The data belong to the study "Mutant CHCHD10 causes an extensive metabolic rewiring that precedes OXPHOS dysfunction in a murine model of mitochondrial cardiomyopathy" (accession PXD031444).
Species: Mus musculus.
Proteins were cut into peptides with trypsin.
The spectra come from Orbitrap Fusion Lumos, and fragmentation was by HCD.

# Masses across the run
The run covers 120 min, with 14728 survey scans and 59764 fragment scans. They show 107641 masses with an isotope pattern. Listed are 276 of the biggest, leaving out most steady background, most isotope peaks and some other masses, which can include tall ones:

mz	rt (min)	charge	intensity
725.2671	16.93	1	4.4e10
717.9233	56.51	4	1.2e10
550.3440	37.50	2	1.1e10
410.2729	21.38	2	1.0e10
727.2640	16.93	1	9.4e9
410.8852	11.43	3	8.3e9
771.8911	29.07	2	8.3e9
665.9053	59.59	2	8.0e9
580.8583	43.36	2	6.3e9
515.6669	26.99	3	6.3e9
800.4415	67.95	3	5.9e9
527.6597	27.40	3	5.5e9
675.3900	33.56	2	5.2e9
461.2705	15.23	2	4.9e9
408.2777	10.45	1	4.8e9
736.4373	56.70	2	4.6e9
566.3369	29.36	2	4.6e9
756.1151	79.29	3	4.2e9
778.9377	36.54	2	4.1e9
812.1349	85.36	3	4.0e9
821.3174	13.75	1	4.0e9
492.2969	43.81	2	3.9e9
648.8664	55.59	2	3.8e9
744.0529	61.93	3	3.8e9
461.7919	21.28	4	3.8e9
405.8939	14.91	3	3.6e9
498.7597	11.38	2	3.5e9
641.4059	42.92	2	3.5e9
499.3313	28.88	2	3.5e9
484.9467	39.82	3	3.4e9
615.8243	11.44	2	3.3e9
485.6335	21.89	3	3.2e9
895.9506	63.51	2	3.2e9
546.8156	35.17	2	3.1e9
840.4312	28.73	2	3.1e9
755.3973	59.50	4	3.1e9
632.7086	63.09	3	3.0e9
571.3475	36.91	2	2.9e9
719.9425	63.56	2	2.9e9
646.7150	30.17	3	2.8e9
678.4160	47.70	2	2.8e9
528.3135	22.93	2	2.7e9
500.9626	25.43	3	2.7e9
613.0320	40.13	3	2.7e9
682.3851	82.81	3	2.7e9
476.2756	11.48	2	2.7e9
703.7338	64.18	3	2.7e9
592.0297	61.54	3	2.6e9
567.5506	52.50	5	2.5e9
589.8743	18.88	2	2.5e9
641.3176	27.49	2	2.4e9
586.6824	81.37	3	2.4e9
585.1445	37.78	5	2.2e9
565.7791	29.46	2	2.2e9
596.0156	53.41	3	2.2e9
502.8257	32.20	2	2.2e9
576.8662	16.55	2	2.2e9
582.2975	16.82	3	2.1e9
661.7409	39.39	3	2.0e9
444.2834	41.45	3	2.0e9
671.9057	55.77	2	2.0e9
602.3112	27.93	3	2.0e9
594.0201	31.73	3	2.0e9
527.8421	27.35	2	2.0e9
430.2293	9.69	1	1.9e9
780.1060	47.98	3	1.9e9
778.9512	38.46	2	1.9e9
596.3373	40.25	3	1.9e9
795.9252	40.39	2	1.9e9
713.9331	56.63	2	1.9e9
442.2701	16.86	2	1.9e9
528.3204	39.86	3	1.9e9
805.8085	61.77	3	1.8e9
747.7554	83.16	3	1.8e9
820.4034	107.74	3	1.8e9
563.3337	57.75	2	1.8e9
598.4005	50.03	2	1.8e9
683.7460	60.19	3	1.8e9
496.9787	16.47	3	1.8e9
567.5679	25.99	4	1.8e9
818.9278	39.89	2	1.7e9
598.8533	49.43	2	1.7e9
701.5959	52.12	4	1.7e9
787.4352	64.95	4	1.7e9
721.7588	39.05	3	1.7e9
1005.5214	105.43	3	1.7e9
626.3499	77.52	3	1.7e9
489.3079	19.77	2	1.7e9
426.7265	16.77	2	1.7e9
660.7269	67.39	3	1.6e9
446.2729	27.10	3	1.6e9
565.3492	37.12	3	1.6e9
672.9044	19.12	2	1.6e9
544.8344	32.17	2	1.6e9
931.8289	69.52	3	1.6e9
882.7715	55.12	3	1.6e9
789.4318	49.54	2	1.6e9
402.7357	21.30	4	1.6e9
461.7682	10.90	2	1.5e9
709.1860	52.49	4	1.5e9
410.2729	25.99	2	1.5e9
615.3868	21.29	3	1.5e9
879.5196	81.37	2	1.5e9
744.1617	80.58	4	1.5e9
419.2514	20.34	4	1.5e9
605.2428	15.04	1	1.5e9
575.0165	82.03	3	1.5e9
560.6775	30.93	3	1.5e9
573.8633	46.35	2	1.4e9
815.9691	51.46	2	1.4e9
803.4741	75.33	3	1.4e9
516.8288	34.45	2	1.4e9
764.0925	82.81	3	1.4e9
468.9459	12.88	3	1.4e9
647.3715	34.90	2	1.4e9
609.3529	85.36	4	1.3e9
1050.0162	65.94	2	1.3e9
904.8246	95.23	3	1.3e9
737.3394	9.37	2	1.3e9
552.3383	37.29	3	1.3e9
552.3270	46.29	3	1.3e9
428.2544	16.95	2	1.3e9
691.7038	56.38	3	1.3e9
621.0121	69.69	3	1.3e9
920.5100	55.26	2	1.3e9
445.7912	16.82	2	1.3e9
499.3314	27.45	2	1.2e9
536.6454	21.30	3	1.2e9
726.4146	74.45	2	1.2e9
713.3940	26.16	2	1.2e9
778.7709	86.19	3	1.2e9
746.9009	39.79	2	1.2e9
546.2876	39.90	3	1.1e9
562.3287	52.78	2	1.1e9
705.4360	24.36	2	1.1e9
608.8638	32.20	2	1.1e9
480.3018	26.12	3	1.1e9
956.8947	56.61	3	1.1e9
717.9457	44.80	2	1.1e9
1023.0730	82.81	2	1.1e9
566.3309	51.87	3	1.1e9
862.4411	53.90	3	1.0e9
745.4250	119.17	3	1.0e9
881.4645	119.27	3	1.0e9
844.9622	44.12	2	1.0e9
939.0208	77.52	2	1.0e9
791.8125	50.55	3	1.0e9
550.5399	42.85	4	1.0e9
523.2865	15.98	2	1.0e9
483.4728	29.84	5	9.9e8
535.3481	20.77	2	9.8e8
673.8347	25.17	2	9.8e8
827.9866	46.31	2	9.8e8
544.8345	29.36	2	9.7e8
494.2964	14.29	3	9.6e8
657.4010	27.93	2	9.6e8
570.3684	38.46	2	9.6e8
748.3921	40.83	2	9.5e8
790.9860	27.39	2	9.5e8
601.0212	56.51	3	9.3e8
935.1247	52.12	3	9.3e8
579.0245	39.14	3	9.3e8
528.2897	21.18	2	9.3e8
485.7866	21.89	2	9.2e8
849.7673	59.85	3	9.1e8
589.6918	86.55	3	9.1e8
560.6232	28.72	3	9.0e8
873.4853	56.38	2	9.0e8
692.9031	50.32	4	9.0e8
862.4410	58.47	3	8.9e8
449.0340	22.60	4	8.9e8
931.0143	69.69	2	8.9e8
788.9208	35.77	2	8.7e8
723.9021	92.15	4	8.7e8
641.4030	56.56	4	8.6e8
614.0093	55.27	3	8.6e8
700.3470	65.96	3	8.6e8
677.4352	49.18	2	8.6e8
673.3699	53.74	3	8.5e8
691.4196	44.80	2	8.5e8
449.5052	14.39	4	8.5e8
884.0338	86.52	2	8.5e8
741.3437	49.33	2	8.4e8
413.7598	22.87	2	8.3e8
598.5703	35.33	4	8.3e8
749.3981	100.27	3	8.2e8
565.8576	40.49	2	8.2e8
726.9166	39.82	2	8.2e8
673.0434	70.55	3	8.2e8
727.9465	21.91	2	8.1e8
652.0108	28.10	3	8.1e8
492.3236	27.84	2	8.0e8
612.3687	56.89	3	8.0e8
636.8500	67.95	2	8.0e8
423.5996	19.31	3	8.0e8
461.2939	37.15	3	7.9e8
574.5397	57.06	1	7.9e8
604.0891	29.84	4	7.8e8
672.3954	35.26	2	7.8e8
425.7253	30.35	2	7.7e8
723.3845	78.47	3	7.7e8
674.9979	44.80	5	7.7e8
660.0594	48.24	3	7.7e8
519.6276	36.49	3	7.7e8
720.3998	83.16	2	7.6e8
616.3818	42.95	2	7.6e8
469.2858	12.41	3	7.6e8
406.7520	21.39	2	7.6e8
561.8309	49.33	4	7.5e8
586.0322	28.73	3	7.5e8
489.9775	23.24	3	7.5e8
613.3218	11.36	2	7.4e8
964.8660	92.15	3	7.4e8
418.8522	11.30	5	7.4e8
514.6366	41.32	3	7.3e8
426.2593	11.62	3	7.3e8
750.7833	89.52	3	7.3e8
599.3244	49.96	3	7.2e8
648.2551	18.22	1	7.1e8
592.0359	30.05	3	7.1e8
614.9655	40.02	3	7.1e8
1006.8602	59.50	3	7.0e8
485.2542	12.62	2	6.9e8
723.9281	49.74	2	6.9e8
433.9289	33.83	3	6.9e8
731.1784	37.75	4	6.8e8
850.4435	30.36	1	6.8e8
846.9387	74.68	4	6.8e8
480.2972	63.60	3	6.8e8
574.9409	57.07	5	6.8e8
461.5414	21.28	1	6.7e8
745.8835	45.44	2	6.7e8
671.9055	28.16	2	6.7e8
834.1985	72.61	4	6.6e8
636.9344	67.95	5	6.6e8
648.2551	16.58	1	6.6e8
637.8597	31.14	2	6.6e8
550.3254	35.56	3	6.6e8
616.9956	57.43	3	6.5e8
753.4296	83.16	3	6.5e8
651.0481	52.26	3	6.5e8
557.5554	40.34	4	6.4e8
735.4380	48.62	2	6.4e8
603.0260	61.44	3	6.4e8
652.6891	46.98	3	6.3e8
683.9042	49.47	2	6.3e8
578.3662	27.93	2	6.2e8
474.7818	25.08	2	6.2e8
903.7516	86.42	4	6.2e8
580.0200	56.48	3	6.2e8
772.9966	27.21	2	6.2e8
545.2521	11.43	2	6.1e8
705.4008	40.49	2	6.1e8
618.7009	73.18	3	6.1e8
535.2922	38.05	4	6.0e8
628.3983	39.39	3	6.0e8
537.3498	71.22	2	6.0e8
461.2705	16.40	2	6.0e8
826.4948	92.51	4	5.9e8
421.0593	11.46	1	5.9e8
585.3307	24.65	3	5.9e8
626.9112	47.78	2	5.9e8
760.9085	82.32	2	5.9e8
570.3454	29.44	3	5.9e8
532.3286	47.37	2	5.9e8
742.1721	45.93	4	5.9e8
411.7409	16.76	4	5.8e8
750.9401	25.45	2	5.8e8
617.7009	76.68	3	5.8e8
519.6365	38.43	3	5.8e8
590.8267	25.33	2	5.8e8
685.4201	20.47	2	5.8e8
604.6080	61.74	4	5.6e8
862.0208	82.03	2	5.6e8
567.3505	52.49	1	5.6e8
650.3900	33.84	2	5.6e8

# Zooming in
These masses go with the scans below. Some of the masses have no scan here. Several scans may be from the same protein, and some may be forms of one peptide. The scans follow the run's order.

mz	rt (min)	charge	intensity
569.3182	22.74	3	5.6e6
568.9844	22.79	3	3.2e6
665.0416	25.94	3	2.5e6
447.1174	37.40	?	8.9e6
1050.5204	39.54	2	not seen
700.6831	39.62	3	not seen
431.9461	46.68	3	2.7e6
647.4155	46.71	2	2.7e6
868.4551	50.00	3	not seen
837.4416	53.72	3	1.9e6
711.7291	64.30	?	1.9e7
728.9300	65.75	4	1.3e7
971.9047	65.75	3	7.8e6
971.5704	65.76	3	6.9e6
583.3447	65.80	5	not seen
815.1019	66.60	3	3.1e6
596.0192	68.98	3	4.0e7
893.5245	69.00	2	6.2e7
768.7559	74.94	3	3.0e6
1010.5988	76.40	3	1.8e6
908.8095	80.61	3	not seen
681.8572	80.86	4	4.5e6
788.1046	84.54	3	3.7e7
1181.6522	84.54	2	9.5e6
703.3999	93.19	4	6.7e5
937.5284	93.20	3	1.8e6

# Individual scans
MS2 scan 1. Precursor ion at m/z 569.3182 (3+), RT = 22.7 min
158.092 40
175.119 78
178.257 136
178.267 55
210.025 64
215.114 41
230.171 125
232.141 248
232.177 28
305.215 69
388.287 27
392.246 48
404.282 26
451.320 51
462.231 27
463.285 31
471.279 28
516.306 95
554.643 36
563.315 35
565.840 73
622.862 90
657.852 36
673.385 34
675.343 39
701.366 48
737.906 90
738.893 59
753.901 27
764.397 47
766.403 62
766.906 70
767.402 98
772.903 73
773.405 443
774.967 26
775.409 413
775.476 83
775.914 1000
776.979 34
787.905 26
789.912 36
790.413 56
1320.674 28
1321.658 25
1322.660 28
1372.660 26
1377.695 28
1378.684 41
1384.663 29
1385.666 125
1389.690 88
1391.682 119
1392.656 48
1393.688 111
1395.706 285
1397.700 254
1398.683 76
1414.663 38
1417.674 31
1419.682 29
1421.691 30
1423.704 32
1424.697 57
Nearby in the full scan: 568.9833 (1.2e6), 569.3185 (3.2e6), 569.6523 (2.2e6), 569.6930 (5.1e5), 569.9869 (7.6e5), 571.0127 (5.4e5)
Marked peaks: nothing assigned
Rank 1: none found

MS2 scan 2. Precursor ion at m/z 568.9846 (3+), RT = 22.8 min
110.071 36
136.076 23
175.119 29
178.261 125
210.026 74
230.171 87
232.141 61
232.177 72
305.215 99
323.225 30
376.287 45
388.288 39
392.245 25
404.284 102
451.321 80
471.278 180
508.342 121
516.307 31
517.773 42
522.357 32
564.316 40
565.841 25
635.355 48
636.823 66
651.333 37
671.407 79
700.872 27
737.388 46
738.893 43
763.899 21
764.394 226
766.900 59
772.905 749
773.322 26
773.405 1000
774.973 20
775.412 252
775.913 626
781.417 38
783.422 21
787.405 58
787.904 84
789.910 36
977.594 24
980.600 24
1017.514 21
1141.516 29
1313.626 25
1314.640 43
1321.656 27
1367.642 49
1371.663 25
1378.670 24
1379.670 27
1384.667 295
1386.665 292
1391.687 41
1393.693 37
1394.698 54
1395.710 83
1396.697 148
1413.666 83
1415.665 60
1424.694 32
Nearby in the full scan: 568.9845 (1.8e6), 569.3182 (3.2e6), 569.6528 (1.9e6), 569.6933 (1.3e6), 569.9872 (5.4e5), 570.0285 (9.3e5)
Marked peaks:
451.321	y1
508.342	y2
671.407	y3
471.278	y5^2
651.333	y8^2
404.284	b1
564.316	b2
635.355	b3
764.394	b4
517.773	b6^2
1017.514	b6-NH3
376.287	a1
136.076	imm. Y
305.215	whole tag
Rank 1: (tmtpro)-VC(cam)AENRYGK(tmtpro), confident, 99%
Protein: Titin (Ttn, A2ASS6)

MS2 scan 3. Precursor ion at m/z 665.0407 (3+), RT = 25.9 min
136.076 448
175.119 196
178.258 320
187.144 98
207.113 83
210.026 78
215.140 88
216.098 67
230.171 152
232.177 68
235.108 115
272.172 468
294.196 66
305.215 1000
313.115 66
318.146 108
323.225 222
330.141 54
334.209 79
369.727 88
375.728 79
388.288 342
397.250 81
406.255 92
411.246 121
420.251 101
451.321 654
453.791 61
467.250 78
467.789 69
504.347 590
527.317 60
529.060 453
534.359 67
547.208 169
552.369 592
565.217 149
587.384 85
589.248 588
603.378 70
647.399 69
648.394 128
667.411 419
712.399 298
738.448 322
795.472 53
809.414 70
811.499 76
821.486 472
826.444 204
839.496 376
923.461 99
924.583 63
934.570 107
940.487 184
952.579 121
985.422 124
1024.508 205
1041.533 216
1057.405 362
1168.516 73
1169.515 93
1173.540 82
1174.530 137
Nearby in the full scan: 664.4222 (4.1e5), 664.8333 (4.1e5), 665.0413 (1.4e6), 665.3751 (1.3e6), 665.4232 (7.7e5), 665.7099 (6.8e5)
Marked peaks:
451.321	y1
552.369	y2
712.399	y3
826.444	y4
940.487	y5
1041.533	y6
504.347	b2
667.411	b3
334.209	b3^2
738.448	b4
369.727	b4^2
839.496	b5
420.251	b5^2
952.579	b6
527.317	b7^2
534.359	y2-H2O
809.414	y4-NH3
923.461	y5-NH3
1024.508	y6-NH3
821.486	b5-H2O
411.246	b5-H2O^2
934.570	b6-H2O
467.789	b6-H2O^2
811.499	a5
924.583	a6
187.144	TI-CO internal
207.113	AY-CO internal
215.140	TI internal
216.098	TN internal
235.108	AY internal
330.141	TNN internal
136.076	imm. Y
305.215	whole tag
Rank 1: K(tmtpro)AYATITNNC(cam)TK(tmtpro), likely, 65%; else (tmtpro)-KAYATITNNC(cam)TK(tmtpro), unlikely, 30%
Protein: Titin (Ttn, A2ASS6)

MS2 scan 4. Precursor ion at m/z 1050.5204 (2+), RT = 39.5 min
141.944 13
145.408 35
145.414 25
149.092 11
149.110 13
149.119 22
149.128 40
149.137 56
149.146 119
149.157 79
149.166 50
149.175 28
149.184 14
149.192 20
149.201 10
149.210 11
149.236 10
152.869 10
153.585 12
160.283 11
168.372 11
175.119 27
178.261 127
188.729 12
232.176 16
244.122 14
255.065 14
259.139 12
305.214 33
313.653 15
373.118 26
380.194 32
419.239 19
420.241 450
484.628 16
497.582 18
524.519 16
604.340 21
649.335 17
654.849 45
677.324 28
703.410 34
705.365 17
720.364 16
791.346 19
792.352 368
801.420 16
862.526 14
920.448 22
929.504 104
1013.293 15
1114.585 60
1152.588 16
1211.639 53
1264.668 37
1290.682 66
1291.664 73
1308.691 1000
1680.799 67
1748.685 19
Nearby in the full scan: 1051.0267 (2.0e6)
Marked peaks:
175.119	y1
604.340	y5
703.410	y6
929.504	y8
1114.585	y10
1211.639	y11
1308.691	y12
654.849	y12^2
1680.799	y15
420.241	b1
677.324	b3
792.352	b4
259.139	y2-NH3
1290.682	y12-H2O
1291.664	y12-NH3
649.335	a3
373.118	PC(cam)D internal
380.194	PPGQ internal
305.214	whole tag
Rank 1: (tmtpro)-DPC(cam)DPPGQPEVTNITR, confident, 99%
Protein: Titin (Ttn, A2ASS6)

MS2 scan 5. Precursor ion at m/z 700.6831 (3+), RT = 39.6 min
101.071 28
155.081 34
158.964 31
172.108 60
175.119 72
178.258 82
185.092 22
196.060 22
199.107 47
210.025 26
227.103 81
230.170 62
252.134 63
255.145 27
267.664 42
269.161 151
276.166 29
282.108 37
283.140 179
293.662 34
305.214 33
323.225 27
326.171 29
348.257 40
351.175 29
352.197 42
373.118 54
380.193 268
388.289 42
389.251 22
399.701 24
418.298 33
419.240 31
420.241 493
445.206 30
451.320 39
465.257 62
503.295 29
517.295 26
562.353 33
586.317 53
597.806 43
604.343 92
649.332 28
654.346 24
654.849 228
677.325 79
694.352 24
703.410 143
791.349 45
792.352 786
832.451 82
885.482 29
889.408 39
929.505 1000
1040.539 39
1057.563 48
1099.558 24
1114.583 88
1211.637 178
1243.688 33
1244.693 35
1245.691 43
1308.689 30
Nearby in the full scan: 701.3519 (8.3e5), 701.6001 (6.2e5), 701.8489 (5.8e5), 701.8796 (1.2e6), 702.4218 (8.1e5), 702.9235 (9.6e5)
The same neutral mass as scan 4, at another charge and at about the same time. Recurring here: scan 4's y1, y5, y6, y8, y10, y11, y12 and y12^2.
Marked peaks:
175.119	y1
276.166	y2
389.251	y3
503.295	y4
604.343	y5
703.410	y6
832.451	y7
929.505	y8
465.257	y8^2
1057.563	y9
1114.583	y10
1211.637	y11
1308.689	y12
654.849	y12^2
420.241	b1
517.295	b2
677.325	b3
792.352	b4
889.408	b5
1040.539	y9-NH3
597.806	y11-NH3^2
649.332	a3
155.081	PG internal
199.107	PE-CO internal
227.103	PE internal
252.134	PPG internal
283.140	PGQ internal
326.171	PEV internal
373.118	PC(cam)D internal
380.193	PPGQ internal
654.346	PEVTNI internal
101.071	imm. Q
305.214	whole tag
Rank 1: (tmtpro)-DPC(cam)DPPGQPEVTNITR, confident, 99%
Protein: Titin (Ttn, A2ASS6)

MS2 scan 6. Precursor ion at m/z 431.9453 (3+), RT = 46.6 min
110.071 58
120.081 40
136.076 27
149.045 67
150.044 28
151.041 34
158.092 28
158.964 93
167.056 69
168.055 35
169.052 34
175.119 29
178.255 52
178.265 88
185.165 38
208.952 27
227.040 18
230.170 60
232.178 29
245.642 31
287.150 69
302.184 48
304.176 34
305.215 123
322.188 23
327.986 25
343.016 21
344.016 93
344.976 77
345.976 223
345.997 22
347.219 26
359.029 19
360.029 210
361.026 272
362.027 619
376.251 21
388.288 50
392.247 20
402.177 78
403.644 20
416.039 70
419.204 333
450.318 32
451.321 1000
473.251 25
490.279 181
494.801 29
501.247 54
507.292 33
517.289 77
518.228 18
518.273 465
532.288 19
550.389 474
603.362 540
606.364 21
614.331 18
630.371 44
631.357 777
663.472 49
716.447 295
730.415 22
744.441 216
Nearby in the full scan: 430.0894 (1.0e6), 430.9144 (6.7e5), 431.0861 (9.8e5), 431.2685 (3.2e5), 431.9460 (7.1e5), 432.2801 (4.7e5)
Marked peaks:
451.321	y1
550.389	y2
663.472	y3
304.176	b2
419.204	b3
518.273	b4
631.357	b5
744.441	b6
287.150	b2-NH3
402.177	b3-NH3
501.247	b4-NH3
614.331	b5-NH3
490.279	a4
603.362	a5
716.447	a6
120.081	imm. F
305.215	whole tag
Rank 1: FRDVIIVK(tmtpro), confident, 99%
Protein: Titin (Ttn, A2ASS6)

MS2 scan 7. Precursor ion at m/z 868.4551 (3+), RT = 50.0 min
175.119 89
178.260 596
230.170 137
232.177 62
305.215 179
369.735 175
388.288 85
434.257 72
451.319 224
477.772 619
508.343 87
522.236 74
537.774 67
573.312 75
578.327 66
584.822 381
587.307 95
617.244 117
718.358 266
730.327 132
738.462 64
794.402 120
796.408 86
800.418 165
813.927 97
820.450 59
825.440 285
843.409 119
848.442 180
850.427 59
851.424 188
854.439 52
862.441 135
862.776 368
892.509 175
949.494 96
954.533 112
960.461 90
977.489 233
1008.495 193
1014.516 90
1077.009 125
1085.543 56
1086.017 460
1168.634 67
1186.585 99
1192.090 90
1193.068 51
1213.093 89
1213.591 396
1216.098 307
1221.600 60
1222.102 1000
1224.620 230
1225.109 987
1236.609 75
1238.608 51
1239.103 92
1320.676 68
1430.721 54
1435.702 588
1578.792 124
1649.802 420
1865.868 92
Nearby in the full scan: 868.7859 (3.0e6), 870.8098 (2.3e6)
Marked peaks:
451.319	y1
738.462	y3
369.735	y3^2
954.533	y5
477.772	y5^2
1168.634	y7
584.822	y7^2
1430.721	y9
813.927	y11^2
1085.543	y15^2
434.257	b1
848.442	b4
977.489	b5
537.774	b6^2
587.307	b7^2
1320.676	b8
1435.702	b9
718.358	b9^2
1649.802	b11
1865.868	b13
1077.009	b15^2
960.461	b5-NH3
820.450	a4
949.494	a5
862.441	prec-H2O^3
862.776	prec-NH3^3
305.215	whole tag
Rank 1: (tmtpro)-EREEEPVFDVDSEMRK(tmtpro), probable, 90%
Protein: Titin (Ttn, A2ASS6)

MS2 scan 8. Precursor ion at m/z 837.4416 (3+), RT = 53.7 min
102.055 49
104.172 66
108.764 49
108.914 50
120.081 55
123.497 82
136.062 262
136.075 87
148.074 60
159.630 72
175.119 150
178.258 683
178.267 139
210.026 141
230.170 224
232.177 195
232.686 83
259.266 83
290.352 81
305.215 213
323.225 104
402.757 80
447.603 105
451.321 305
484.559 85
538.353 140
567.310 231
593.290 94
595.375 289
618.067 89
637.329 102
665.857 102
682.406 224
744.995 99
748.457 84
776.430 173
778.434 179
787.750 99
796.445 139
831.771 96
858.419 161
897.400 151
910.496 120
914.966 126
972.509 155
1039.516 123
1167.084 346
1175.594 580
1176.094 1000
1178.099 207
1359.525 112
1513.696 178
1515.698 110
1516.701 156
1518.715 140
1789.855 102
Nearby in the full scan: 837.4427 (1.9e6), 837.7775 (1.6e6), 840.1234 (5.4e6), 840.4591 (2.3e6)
Marked peaks:
451.321	y1
538.353	y2
595.375	y3
682.406	y4
796.445	y5
910.496	y6
972.509	y15^2
567.310	b2
914.966	b13^2
778.434	y5-H2O
831.771	prec-NH3^3
102.055	imm. E
120.081	imm. F
136.075	imm. Y
305.215	whole tag
Rank 1: (tmtpro)-FDSGRYNLTLENNSGSK(tmtpro), confident, 99%
Protein: Titin (Ttn, A2ASS6)

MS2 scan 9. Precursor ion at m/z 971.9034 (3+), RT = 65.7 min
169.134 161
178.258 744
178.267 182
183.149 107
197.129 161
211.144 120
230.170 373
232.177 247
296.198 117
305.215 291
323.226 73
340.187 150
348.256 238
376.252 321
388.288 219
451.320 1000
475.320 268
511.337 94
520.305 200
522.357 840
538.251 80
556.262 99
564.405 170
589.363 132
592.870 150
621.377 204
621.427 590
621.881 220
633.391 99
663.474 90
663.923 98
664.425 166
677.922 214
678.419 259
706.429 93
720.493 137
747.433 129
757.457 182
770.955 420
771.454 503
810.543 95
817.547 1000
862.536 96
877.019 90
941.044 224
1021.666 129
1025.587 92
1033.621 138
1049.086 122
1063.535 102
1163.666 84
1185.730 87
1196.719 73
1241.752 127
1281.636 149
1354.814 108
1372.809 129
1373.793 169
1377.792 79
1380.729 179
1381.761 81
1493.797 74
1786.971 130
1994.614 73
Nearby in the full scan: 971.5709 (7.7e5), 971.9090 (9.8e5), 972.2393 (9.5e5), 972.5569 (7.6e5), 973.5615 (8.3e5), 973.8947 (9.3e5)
Marked peaks:
451.320	y1
522.357	y2
621.427	y3
720.493	y4
817.547	y5
1033.621	y7
1372.809	y10
376.252	b1
475.320	b2
589.363	b3
1021.666	b4
511.337	b4^2
592.870	b5^2
1241.752	b6
621.377	b6^2
677.922	b7^2
706.429	b8^2
770.955	b9^2
348.256	a1
169.134	PV-CO internal
183.149	PL-CO internal
197.129	PV internal
211.144	PL internal
296.198	PVV internal
340.187	EPL internal
556.262	PLESE internal
305.215	whole tag
621.881	b6^2 M+1
678.419	b7^2 M+1
771.454	b9^2 M+1
Rank 1: (tmtpro)-AVNK(tmtpro)YGIGEPLESEPVVAK(tmtpro) picked at isotope +1, confident, 99%
Protein: Titin (Ttn, A2ASS6)

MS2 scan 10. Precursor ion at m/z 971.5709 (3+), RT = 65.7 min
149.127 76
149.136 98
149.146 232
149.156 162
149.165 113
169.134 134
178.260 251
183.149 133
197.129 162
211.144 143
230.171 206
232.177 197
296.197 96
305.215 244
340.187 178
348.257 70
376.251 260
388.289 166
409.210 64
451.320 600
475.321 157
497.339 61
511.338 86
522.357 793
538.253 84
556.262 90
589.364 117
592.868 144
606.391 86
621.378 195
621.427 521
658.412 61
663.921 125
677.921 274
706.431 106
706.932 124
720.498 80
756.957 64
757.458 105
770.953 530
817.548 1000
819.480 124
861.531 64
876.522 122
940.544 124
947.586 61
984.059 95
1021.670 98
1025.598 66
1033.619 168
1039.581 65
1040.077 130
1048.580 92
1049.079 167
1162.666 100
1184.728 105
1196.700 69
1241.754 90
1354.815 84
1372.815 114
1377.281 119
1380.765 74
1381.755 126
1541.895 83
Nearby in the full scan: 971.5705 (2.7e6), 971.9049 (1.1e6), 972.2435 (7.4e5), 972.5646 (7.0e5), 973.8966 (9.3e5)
Marked peaks:
451.320	y1
522.357	y2
621.427	y3
720.498	y4
817.548	y5
1033.619	y7
1162.666	y8
376.251	b1
475.321	b2
589.364	b3
1021.670	b4
511.338	b4^2
1184.728	b5
592.868	b5^2
1241.754	b6
621.378	b6^2
677.921	b7^2
706.431	b8^2
770.953	b9^2
819.480	b10^2
940.544	b12^2
984.059	b13^2
1048.580	b14^2
1039.581	b14-H2O^2
1040.077	b14-NH3^2
348.257	a1
169.134	PV-CO internal
183.149	PL-CO internal
197.129	PV internal
211.144	PL internal
296.197	PVV internal
340.187	EPL internal
556.262	PLESE internal
305.215	whole tag
706.932	b8^2 M+1
1049.079	b14^2 M+1
Rank 1: (tmtpro)-AVNK(tmtpro)YGIGEPLESEPVVAK(tmtpro), confident, 99%
Protein: Titin (Ttn, A2ASS6)

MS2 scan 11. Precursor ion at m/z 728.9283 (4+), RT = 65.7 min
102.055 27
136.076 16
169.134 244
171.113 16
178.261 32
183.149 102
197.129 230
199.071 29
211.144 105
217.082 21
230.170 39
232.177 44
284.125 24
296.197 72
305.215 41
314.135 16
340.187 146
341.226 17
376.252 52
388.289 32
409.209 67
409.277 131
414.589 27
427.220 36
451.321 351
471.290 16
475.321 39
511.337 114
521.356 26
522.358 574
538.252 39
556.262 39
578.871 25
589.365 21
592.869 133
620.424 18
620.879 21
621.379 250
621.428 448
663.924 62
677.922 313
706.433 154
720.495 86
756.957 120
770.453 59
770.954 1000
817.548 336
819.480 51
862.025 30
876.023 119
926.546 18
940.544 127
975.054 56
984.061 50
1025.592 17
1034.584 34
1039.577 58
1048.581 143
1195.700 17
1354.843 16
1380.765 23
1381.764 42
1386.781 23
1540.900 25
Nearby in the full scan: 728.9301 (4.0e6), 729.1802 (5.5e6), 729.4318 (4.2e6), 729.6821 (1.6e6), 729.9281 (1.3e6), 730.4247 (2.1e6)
Same neutral mass as scan 10, in a different charge state and at about the same time. The peaks in common include scan 10's b12^2, b13^2, b14^2, y1, y2, y3, y4 and y5.
Marked peaks:
451.321	y1
522.358	y2
621.428	y3
720.495	y4
817.548	y5
409.277	y5^2
376.252	b1
475.321	b2
589.365	b3
511.337	b4^2
592.869	b5^2
621.379	b6^2
1354.843	b7
677.922	b7^2
706.433	b8^2
1540.900	b9
770.954	b9^2
819.480	b10^2
876.023	b11^2
940.544	b12^2
984.061	b13^2
1048.581	b14^2
975.054	b13-H2O^2
1039.577	b14-H2O^2
169.134	PV-CO internal
171.113	GI internal
183.149	PL-CO internal
197.129	PV internal
199.071	ES-H2O internal
211.144	PL internal
217.082	ES internal
284.125	GEP internal
296.197	PVV internal
314.135	SEP internal
340.187	EPL internal
427.220	PLES internal
556.262	PLESE internal
102.055	imm. E
136.076	imm. Y
305.215	whole tag
Rank 1: (tmtpro)-AVNK(tmtpro)YGIGEPLESEPVVAK(tmtpro), confident, 99%
Protein: Titin (Ttn, A2ASS6)

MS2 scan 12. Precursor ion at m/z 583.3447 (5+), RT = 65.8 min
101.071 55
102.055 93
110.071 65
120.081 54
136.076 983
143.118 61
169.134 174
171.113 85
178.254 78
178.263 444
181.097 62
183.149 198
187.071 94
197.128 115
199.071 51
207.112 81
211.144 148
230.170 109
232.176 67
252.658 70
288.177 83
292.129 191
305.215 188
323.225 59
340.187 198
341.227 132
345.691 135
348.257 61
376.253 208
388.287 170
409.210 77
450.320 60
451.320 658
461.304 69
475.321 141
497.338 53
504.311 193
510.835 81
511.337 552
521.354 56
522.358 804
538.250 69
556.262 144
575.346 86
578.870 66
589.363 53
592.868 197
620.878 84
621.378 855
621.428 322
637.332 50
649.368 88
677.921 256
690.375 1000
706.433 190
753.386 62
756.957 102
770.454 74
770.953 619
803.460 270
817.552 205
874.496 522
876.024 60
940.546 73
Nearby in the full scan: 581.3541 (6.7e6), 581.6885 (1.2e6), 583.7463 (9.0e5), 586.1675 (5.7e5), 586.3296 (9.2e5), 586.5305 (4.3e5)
The same neutral mass as scan 11, at another charge and at about the same time. The peaks in common include scan 11's b8^2, b9^2, b11^2, b12^2, y1, y2, y3 and y5.
Marked peaks:
451.320	y1
522.358	y2
621.428	y3
817.552	y5
376.253	b1
475.321	b2
589.363	b3
511.337	b4^2
592.868	b5^2
621.378	b6^2
677.921	b7^2
706.433	b8^2
770.953	b9^2
876.024	b11^2
940.546	b12^2
348.257	a1
143.118	GI-CO internal
169.134	PV-CO internal
171.113	GI internal
183.149	PL-CO internal
187.071	GE internal
197.128	PV internal
211.144	PL internal
340.187	EPL internal
556.262	PLESE internal
102.055	imm. E
136.076	imm. Y
305.215	whole tag
Rank 1: (tmtpro)-AVNK(tmtpro)YGIGEPLESEPVVAK(tmtpro), confident, 99%
Protein: Titin (Ttn, A2ASS6)

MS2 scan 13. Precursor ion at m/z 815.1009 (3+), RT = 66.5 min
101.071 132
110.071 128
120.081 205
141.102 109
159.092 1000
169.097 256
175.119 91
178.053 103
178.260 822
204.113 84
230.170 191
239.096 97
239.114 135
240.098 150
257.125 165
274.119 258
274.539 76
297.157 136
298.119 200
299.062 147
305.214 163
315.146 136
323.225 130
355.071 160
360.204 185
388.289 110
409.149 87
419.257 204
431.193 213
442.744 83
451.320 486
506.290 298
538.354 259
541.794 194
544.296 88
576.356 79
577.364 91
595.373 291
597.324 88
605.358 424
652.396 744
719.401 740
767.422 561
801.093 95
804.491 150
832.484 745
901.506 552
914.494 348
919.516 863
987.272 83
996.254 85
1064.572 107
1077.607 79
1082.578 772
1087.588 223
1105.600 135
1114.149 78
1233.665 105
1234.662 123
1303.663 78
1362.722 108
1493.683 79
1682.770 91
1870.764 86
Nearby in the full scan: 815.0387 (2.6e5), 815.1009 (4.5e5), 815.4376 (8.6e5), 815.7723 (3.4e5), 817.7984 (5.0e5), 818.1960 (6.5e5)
Marked peaks:
451.320	y1
538.354	y2
595.373	y3
652.396	y4
767.422	y5
914.494	y6
1082.578	y8
541.794	y8^2
419.257	b1
506.290	b2
605.358	b3
719.401	b4
832.484	b5
919.516	b6
1105.600	b7
1233.665	b8
1064.572	y8-H2O
901.506	b6-H2O
1087.588	b7-H2O
577.364	a3
804.491	a5
1077.607	a7
141.102	PA-CO internal
169.097	PA internal
257.125	QQ internal
274.119	SW internal
297.157	QPA internal
315.146	WQ internal
431.193	PAFD internal
101.071	imm. Q
120.081	imm. F
159.092	imm. W
305.214	whole tag
1234.662	b8 M+1
Rank 1: (tmtpro)-NSVNLSWQQPAFDGGSK(tmtpro), confident, 99%
Protein: Titin (Ttn, A2ASS6)

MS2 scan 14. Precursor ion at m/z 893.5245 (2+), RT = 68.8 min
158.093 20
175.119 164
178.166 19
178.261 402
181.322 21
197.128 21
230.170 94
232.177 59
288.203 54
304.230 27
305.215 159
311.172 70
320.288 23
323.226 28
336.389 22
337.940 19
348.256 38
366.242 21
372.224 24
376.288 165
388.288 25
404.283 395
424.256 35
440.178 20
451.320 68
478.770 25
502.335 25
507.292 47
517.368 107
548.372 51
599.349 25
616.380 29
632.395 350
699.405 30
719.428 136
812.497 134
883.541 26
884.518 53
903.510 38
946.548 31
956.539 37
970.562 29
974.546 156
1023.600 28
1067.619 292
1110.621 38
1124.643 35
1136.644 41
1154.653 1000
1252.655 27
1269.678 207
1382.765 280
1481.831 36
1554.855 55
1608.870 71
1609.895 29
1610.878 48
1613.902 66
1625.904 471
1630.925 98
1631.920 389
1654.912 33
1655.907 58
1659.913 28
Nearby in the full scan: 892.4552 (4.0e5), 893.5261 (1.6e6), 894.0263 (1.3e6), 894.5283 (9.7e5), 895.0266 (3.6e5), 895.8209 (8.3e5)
Marked peaks:
175.119	y1
288.203	y2
502.335	y4
616.380	y5
812.497	y7
883.541	y8
970.562	y9
1067.619	y10
1154.653	y11
1269.678	y12
1382.765	y13
404.283	b1
517.368	b2
632.395	b3
719.428	b4
903.510	b6
974.546	b7
158.093	y1-NH3
372.224	y3-NH3
599.349	y5-NH3
1136.644	y11-H2O
1252.655	y12-NH3
956.539	b7-H2O
1481.831	b12-NH3
376.288	a1
946.548	a7
884.518	prec-H2O^2
197.128	PV internal
311.172	PVN internal
424.256	PVNL internal
305.215	whole tag
Rank 1: (tmtpro)-VLDSPSAPVNLTIR, confident, 99%
Protein: Titin (Ttn, A2ASS6)

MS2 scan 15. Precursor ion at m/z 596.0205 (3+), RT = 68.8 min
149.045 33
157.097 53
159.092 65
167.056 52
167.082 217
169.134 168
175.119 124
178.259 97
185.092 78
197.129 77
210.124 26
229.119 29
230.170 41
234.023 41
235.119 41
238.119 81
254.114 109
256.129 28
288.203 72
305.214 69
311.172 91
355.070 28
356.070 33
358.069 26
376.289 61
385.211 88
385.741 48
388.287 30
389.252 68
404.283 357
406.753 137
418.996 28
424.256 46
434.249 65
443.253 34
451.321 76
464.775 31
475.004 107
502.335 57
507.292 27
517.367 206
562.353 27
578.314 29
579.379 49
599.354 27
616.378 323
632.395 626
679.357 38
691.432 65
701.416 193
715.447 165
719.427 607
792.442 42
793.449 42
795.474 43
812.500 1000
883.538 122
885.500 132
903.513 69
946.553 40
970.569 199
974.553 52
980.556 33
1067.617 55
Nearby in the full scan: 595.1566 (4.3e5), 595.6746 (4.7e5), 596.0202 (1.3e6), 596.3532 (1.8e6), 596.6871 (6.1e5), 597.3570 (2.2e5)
Same neutral mass as scan 14, at another charge and at about the same time. Recurring here: that scan's y1, y2, y4, y5, y7, y8, y9 and y10.
Marked peaks:
175.119	y1
288.203	y2
389.252	y3
502.335	y4
616.378	y5
715.447	y6
812.500	y7
406.753	y7^2
883.538	y8
970.569	y9
1067.617	y10
404.283	b1
517.367	b2
632.395	b3
719.427	b4
903.513	b6
974.553	b7
599.354	y5-NH3
795.474	y7-NH3
701.416	b4-H2O
885.500	b6-H2O
376.289	a1
691.432	a4
946.553	a7
157.097	SP-CO internal
167.082	SP-H2O internal
169.134	PV-CO internal
185.092	SP internal
197.129	PV internal
229.119	LD internal
238.119	PSA-H2O internal
256.129	PSA internal
311.172	PVN internal
424.256	PVNL internal
305.214	whole tag
Rank 1: (tmtpro)-VLDSPSAPVNLTIR, confident, 99%
Protein: Titin (Ttn, A2ASS6)

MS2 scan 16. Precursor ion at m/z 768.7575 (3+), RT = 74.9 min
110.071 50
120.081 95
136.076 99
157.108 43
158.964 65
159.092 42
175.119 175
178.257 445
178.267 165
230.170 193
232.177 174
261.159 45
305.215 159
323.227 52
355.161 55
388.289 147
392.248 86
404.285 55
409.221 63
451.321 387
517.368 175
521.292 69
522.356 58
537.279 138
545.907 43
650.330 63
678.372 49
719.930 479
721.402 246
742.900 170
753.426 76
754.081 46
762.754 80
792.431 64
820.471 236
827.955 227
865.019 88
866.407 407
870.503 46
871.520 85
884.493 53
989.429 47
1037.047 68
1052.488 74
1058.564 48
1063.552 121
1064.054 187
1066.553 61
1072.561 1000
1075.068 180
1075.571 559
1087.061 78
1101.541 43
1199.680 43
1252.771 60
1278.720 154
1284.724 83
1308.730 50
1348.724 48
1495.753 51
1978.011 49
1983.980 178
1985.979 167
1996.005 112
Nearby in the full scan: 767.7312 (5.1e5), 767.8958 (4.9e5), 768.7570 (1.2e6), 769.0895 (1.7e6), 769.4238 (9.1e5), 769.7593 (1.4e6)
Marked peaks:
175.119	y1
409.221	y3
537.279	y4
721.402	y6
820.471	y7
1252.771	y8
719.930	y9^2
392.248	b1
521.292	b2
650.330	b3
866.407	b5
1052.488	b6
742.900	b7^2
792.431	b8^2
827.955	b9^2
884.493	b10^2
157.108	y1-H2O
762.754	prec-H2O^3
120.081	imm. F
159.092	imm. W
305.215	whole tag
Rank 1: (tmtpro)-SEETDWK(tmtpro)VAIQSFR, confident, 99%
Protein: Titin (Ttn, A2ASS6)

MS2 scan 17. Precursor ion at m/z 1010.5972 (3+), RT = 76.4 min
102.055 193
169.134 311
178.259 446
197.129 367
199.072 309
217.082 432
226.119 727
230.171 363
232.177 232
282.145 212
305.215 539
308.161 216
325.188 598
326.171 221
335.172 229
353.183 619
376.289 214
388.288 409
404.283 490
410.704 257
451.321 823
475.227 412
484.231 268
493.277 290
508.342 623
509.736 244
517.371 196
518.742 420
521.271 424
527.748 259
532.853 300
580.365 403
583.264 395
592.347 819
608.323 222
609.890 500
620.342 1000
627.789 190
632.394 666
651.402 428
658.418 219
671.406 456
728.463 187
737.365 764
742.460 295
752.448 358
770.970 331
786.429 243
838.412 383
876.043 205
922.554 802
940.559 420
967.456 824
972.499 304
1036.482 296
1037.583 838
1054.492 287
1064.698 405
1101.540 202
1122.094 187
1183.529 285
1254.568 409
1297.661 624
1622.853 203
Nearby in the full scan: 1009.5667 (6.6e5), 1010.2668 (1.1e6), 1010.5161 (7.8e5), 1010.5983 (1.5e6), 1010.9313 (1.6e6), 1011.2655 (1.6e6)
Marked peaks:
451.321	y1
580.365	y2
651.402	y3
752.448	y4
922.554	y6
1037.583	y7
404.283	b1
517.371	b2
632.394	b3
1064.698	b4
532.853	b4^2
609.890	b6^2
658.418	b7^2
742.460	b9^2
770.970	b10^2
876.043	b12^2
940.559	b13^2
376.289	a1
226.119	PAG internal
102.055	imm. E
305.215	whole tag
Rank 1: (tmtpro)-VLDK(tmtpro)PGPPAGPLEIN(deam)GLTAEK(tmtpro), confident, 99%
Protein: Titin (Ttn, A2ASS6)

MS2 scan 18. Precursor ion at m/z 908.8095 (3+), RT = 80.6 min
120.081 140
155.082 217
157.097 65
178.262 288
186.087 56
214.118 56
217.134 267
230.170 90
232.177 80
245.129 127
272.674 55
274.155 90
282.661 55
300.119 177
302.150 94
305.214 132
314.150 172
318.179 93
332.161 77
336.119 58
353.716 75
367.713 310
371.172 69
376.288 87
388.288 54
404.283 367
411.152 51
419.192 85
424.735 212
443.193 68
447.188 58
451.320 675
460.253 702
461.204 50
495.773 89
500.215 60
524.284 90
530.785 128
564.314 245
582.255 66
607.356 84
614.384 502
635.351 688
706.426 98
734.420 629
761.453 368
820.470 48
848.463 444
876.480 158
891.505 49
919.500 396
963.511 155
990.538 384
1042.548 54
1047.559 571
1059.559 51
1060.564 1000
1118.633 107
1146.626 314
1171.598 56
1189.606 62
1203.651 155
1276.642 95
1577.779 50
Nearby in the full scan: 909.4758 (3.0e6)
Marked peaks:
451.320	y1
614.384	y2
761.453	y3
876.480	y4
963.511	y5
1060.564	y6
530.785	y6^2
1189.606	y7
1276.642	y8
1577.779	y11
404.283	b1
564.314	b2
635.351	b3
734.420	b4
848.463	b5
919.500	b6
990.538	b7
1047.559	b8
1146.626	b9
1203.651	b10
1042.548	y6-H2O
1171.598	y7-H2O
376.288	a1
607.356	a3
706.426	a4
820.470	a5
891.505	a6
1118.633	a9
155.082	GP internal
157.097	GV internal
186.087	NA internal
214.118	VN internal
217.134	PF-CO internal
245.129	PF internal
300.119	PSD internal
302.150	GPF internal
314.150	PFS-H2O internal
332.161	PFS internal
447.188	PSDF internal
461.204	PFSE internal
120.081	imm. F
305.214	whole tag
Rank 1: (tmtpro)-VC(cam)AVNAAGVGPFSEPSDFYK(tmtpro) picked at isotope +1, confident, 99%
Protein: Titin (Ttn, A2ASS6)

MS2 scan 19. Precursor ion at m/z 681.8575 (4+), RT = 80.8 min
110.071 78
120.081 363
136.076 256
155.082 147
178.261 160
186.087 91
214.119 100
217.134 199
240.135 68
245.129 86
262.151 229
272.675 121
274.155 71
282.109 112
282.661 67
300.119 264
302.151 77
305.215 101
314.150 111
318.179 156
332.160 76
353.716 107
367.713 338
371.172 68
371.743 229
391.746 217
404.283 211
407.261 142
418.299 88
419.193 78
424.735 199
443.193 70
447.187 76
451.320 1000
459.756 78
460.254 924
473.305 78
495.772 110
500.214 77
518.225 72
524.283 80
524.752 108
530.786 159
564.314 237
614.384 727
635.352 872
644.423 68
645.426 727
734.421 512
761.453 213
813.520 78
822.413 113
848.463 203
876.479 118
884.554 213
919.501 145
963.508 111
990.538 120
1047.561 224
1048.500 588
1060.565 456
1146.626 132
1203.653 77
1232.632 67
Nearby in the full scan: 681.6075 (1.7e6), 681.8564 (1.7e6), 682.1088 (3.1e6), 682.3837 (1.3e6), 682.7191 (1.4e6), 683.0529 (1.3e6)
Marked peaks:
451.320	y1
614.384	y2
761.453	y3
876.479	y4
963.508	y5
1060.565	y6
530.786	y6^2
404.283	b1
564.314	b2
635.352	b3
734.421	b4
848.463	b5
919.501	b6
990.538	b7
1047.561	b8
1146.626	b9
1203.653	b10
155.082	GP internal
186.087	NA internal
214.119	VN internal
217.134	PF-CO internal
245.129	PF internal
282.109	PSD-H2O internal
300.119	PSD internal
302.151	GPF internal
314.150	PFS-H2O internal
332.160	PFS internal
447.187	PSDF internal
120.081	imm. F
136.076	imm. Y
305.215	whole tag
Rank 1: (tmtpro)-VC(cam)AVNAAGVGPFSEPSDFYK(tmtpro) picked at isotope +1, confident, 99%
Protein: Titin (Ttn, A2ASS6)

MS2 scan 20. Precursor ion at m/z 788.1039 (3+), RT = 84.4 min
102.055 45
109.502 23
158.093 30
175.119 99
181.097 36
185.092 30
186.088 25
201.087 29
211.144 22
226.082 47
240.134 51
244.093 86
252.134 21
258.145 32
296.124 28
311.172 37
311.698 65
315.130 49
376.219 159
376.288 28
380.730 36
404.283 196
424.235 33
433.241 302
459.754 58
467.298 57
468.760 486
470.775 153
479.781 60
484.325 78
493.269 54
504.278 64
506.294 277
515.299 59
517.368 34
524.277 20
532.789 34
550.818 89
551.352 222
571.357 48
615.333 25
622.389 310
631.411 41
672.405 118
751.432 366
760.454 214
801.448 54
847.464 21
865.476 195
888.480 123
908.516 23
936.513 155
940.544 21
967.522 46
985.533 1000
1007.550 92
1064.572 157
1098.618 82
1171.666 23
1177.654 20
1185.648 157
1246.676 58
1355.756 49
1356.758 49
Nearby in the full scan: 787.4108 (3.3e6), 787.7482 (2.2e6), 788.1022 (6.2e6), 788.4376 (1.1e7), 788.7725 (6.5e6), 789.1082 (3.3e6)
Marked peaks:
175.119	y1
484.325	y4
571.357	y5
672.405	y6
801.448	y7
888.480	y8
985.533	y9
493.269	y9^2
1098.618	y10
1185.648	y11
1355.756	y13
404.283	b1
551.352	b2
622.389	b3
751.432	b4
865.476	b5
936.513	b6
1007.550	b7
1064.572	b8
1177.654	b9
158.093	y1-NH3
467.298	y4-NH3
967.522	y9-H2O
847.464	b5-H2O
1246.676	b10-H2O
376.288	a1
908.516	a6
185.092	PS internal
186.088	NA internal
201.087	AE internal
211.144	LP internal
226.082	EN-H2O internal
240.134	GLS-H2O internal
244.093	EN internal
258.145	GLS internal
315.130	AEN internal
102.055	imm. E
1356.758	y13 M+1
Rank 1: (tmtpro)-VFAENAAGLSLPSETSPLVR, confident, 99%
Protein: Titin (Ttn, A2ASS6)

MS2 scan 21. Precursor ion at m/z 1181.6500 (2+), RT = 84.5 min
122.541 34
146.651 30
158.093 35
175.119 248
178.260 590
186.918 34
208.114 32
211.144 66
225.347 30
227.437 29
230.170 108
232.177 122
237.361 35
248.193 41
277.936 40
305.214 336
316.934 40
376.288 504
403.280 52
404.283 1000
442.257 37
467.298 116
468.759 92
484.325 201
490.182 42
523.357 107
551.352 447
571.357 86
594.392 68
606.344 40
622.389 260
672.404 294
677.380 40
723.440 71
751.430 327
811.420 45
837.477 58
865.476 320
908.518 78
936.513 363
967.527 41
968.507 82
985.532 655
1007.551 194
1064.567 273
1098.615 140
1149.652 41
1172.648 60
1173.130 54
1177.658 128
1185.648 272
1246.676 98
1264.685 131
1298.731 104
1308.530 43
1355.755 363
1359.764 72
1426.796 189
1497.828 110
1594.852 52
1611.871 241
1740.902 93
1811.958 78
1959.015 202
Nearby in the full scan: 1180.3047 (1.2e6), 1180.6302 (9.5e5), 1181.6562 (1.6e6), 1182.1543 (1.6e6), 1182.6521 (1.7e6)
Same neutral mass as scan 20, in a different charge state and at about the same time. Shared peaks include scan 20's y1, y4, y5, y6, y9, y10, y11 and y13.
Marked peaks:
175.119	y1
484.325	y4
571.357	y5
672.404	y6
985.532	y9
1098.615	y10
1185.648	y11
1298.731	y12
1355.755	y13
1426.796	y14
1497.828	y15
1611.871	y16
1740.902	y17
1811.958	y18
1959.015	y19
404.283	b1
551.352	b2
622.389	b3
751.430	b4
865.476	b5
936.513	b6
1007.551	b7
1064.567	b8
1177.658	b9
1264.685	b10
158.093	y1-NH3
467.298	y4-NH3
967.527	y9-H2O
968.507	y9-NH3
1594.852	y16-NH3
1246.676	b10-H2O
1359.764	b11-H2O
376.288	a1
523.357	a2
594.392	a3
723.440	a4
837.477	a5
908.518	a6
1149.652	a9
1172.648	prec-H2O^2
1173.130	prec-NH3^2
211.144	LP internal
305.214	whole tag
Rank 1: (tmtpro)-VFAENAAGLSLPSETSPLVR, confident, 99%
Protein: Titin (Ttn, A2ASS6)

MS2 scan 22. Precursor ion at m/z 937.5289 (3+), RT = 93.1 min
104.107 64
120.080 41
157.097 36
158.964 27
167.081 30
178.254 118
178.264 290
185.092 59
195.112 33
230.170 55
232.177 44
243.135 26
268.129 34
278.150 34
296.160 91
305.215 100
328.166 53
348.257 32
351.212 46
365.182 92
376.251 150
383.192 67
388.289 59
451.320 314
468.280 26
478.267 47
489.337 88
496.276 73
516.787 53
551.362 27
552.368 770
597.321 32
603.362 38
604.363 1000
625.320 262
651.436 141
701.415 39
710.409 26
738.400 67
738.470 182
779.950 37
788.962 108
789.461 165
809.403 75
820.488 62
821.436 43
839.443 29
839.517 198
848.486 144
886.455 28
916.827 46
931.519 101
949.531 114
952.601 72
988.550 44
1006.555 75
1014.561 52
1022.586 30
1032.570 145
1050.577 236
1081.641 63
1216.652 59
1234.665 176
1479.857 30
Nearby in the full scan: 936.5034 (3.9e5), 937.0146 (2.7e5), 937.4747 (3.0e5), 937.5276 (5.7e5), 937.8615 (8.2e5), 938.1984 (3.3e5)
Marked peaks:
451.320	y1
552.368	y2
651.436	y3
738.470	y4
839.517	y5
952.601	y6
1081.641	y7
1479.857	y11
788.962	y12^2
931.519	y15^2
376.251	b1
489.337	b2
604.363	b3
701.415	b4
848.486	b5
949.531	b6
1050.577	b7
1234.665	b9
779.950	y12-H2O^2
1032.570	b7-H2O
1216.652	b9-H2O
348.257	a1
820.488	a5
1022.586	a7
157.097	PS-CO internal
167.081	PS-H2O internal
185.092	PS internal
195.112	PP internal
243.135	LE internal
278.150	PPT-H2O internal
296.160	PPT internal
383.192	TPSP internal
496.276	PPTSL internal
625.320	PPTSLE internal
120.080	imm. F
305.215	whole tag
789.461	y12^2 M+1
Rank 1: (tmtpro)-ALDPFTTPSPPTSLEITSVTK(tmtpro), confident, 99%
Protein: Titin (Ttn, A2ASS6)

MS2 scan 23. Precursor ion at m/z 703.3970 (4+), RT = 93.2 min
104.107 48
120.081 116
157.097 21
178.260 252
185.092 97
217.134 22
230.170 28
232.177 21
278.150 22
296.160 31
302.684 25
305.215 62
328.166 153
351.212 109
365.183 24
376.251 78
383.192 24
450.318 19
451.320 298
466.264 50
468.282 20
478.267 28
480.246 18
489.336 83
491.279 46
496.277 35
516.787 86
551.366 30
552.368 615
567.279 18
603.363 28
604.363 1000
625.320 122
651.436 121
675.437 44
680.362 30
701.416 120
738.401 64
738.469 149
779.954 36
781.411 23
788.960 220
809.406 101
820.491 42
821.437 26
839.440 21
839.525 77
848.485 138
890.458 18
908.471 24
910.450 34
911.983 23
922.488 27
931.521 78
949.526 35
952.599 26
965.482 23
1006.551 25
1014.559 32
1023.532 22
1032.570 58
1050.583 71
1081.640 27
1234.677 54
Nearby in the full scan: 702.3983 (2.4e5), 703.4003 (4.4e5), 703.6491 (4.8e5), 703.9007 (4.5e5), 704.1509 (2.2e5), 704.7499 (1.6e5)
Same neutral mass as scan 22, in a different charge state and at about the same time. The peaks in common include that scan's y1, y2, y3, y4, y6, y7, y12^2 and y15^2.
Marked peaks:
451.320	y1
552.368	y2
651.436	y3
738.469	y4
952.599	y6
1081.640	y7
788.960	y12^2
931.521	y15^2
376.251	b1
489.336	b2
604.363	b3
701.416	b4
848.485	b5
949.526	b6
1050.583	b7
779.954	y12-H2O^2
1032.570	b7-H2O
820.491	a5
157.097	PS-CO internal
185.092	PS internal
278.150	PPT-H2O internal
296.160	PPT internal
383.192	TPSP internal
480.246	PSPPT internal
496.277	PPTSL internal
567.279	PSPPTS internal
625.320	PPTSLE internal
120.081	imm. F
305.215	whole tag
Rank 1: (tmtpro)-ALDPFTTPSPPTSLEITSVTK(tmtpro), confident, 99%
Protein: Titin (Ttn, A2ASS6)

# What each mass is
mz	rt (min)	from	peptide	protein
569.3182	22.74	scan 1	unknown	-
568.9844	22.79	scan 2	(tmtpro)-VC(cam)AENRYGK(tmtpro)	Ttn
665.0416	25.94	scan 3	K(tmtpro)AYATITNNC(cam)TK(tmtpro) (site uncertain)	Ttn
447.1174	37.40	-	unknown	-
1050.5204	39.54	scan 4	(tmtpro)-DPC(cam)DPPGQPEVTNITR	Ttn
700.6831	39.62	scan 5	(tmtpro)-DPC(cam)DPPGQPEVTNITR	Ttn
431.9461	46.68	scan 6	FRDVIIVK(tmtpro)	Ttn
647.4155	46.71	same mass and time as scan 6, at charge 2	FRDVIIVK(tmtpro)	Ttn
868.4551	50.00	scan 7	(tmtpro)-EREEEPVFDVDSEMRK(tmtpro)	Ttn
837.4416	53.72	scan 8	(tmtpro)-FDSGRYNLTLENNSGSK(tmtpro)	Ttn
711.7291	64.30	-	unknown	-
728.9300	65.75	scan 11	(tmtpro)-AVNK(tmtpro)YGIGEPLESEPVVAK(tmtpro)	Ttn
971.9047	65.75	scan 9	(tmtpro)-AVNK(tmtpro)YGIGEPLESEPVVAK(tmtpro) picked at isotope +1	Ttn
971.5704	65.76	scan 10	(tmtpro)-AVNK(tmtpro)YGIGEPLESEPVVAK(tmtpro)	Ttn
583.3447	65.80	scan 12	(tmtpro)-AVNK(tmtpro)YGIGEPLESEPVVAK(tmtpro)	Ttn
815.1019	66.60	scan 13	(tmtpro)-NSVNLSWQQPAFDGGSK(tmtpro)	Ttn
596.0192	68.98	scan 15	(tmtpro)-VLDSPSAPVNLTIR	Ttn
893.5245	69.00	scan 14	(tmtpro)-VLDSPSAPVNLTIR	Ttn
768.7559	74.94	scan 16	(tmtpro)-SEETDWK(tmtpro)VAIQSFR	Ttn
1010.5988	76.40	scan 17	(tmtpro)-VLDK(tmtpro)PGPPAGPLEIN(deam)GLTAEK(tmtpro)	Ttn
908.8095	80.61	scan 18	(tmtpro)-VC(cam)AVNAAGVGPFSEPSDFYK(tmtpro) picked at isotope +1	Ttn
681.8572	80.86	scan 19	(tmtpro)-VC(cam)AVNAAGVGPFSEPSDFYK(tmtpro) picked at isotope +1	Ttn
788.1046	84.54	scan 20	(tmtpro)-VFAENAAGLSLPSETSPLVR	Ttn
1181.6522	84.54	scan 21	(tmtpro)-VFAENAAGLSLPSETSPLVR	Ttn
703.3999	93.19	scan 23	(tmtpro)-ALDPFTTPSPPTSLEITSVTK(tmtpro)	Ttn
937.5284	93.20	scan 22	(tmtpro)-ALDPFTTPSPPTSLEITSVTK(tmtpro)	Ttn

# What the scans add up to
- Scans 2, 3, 4, 5, 6, 7, 8, 9, 10, 11, 12, 13, 14, 15, 16, 17, 18, 19, 20, 21, 22 and 23: 14 peptides of Titin (Ttn, A2ASS6). These scans cover residues 26960-26976, 26984-26997, 27032-27043, 27350-27358, 27472-27487, 27584-27591, 27668-27688, 27765-27785, 27846-27865, 27914-27927, 27968-27983, 28571-28587, 28831-28849 and 28929-28948 of its 35213 residues.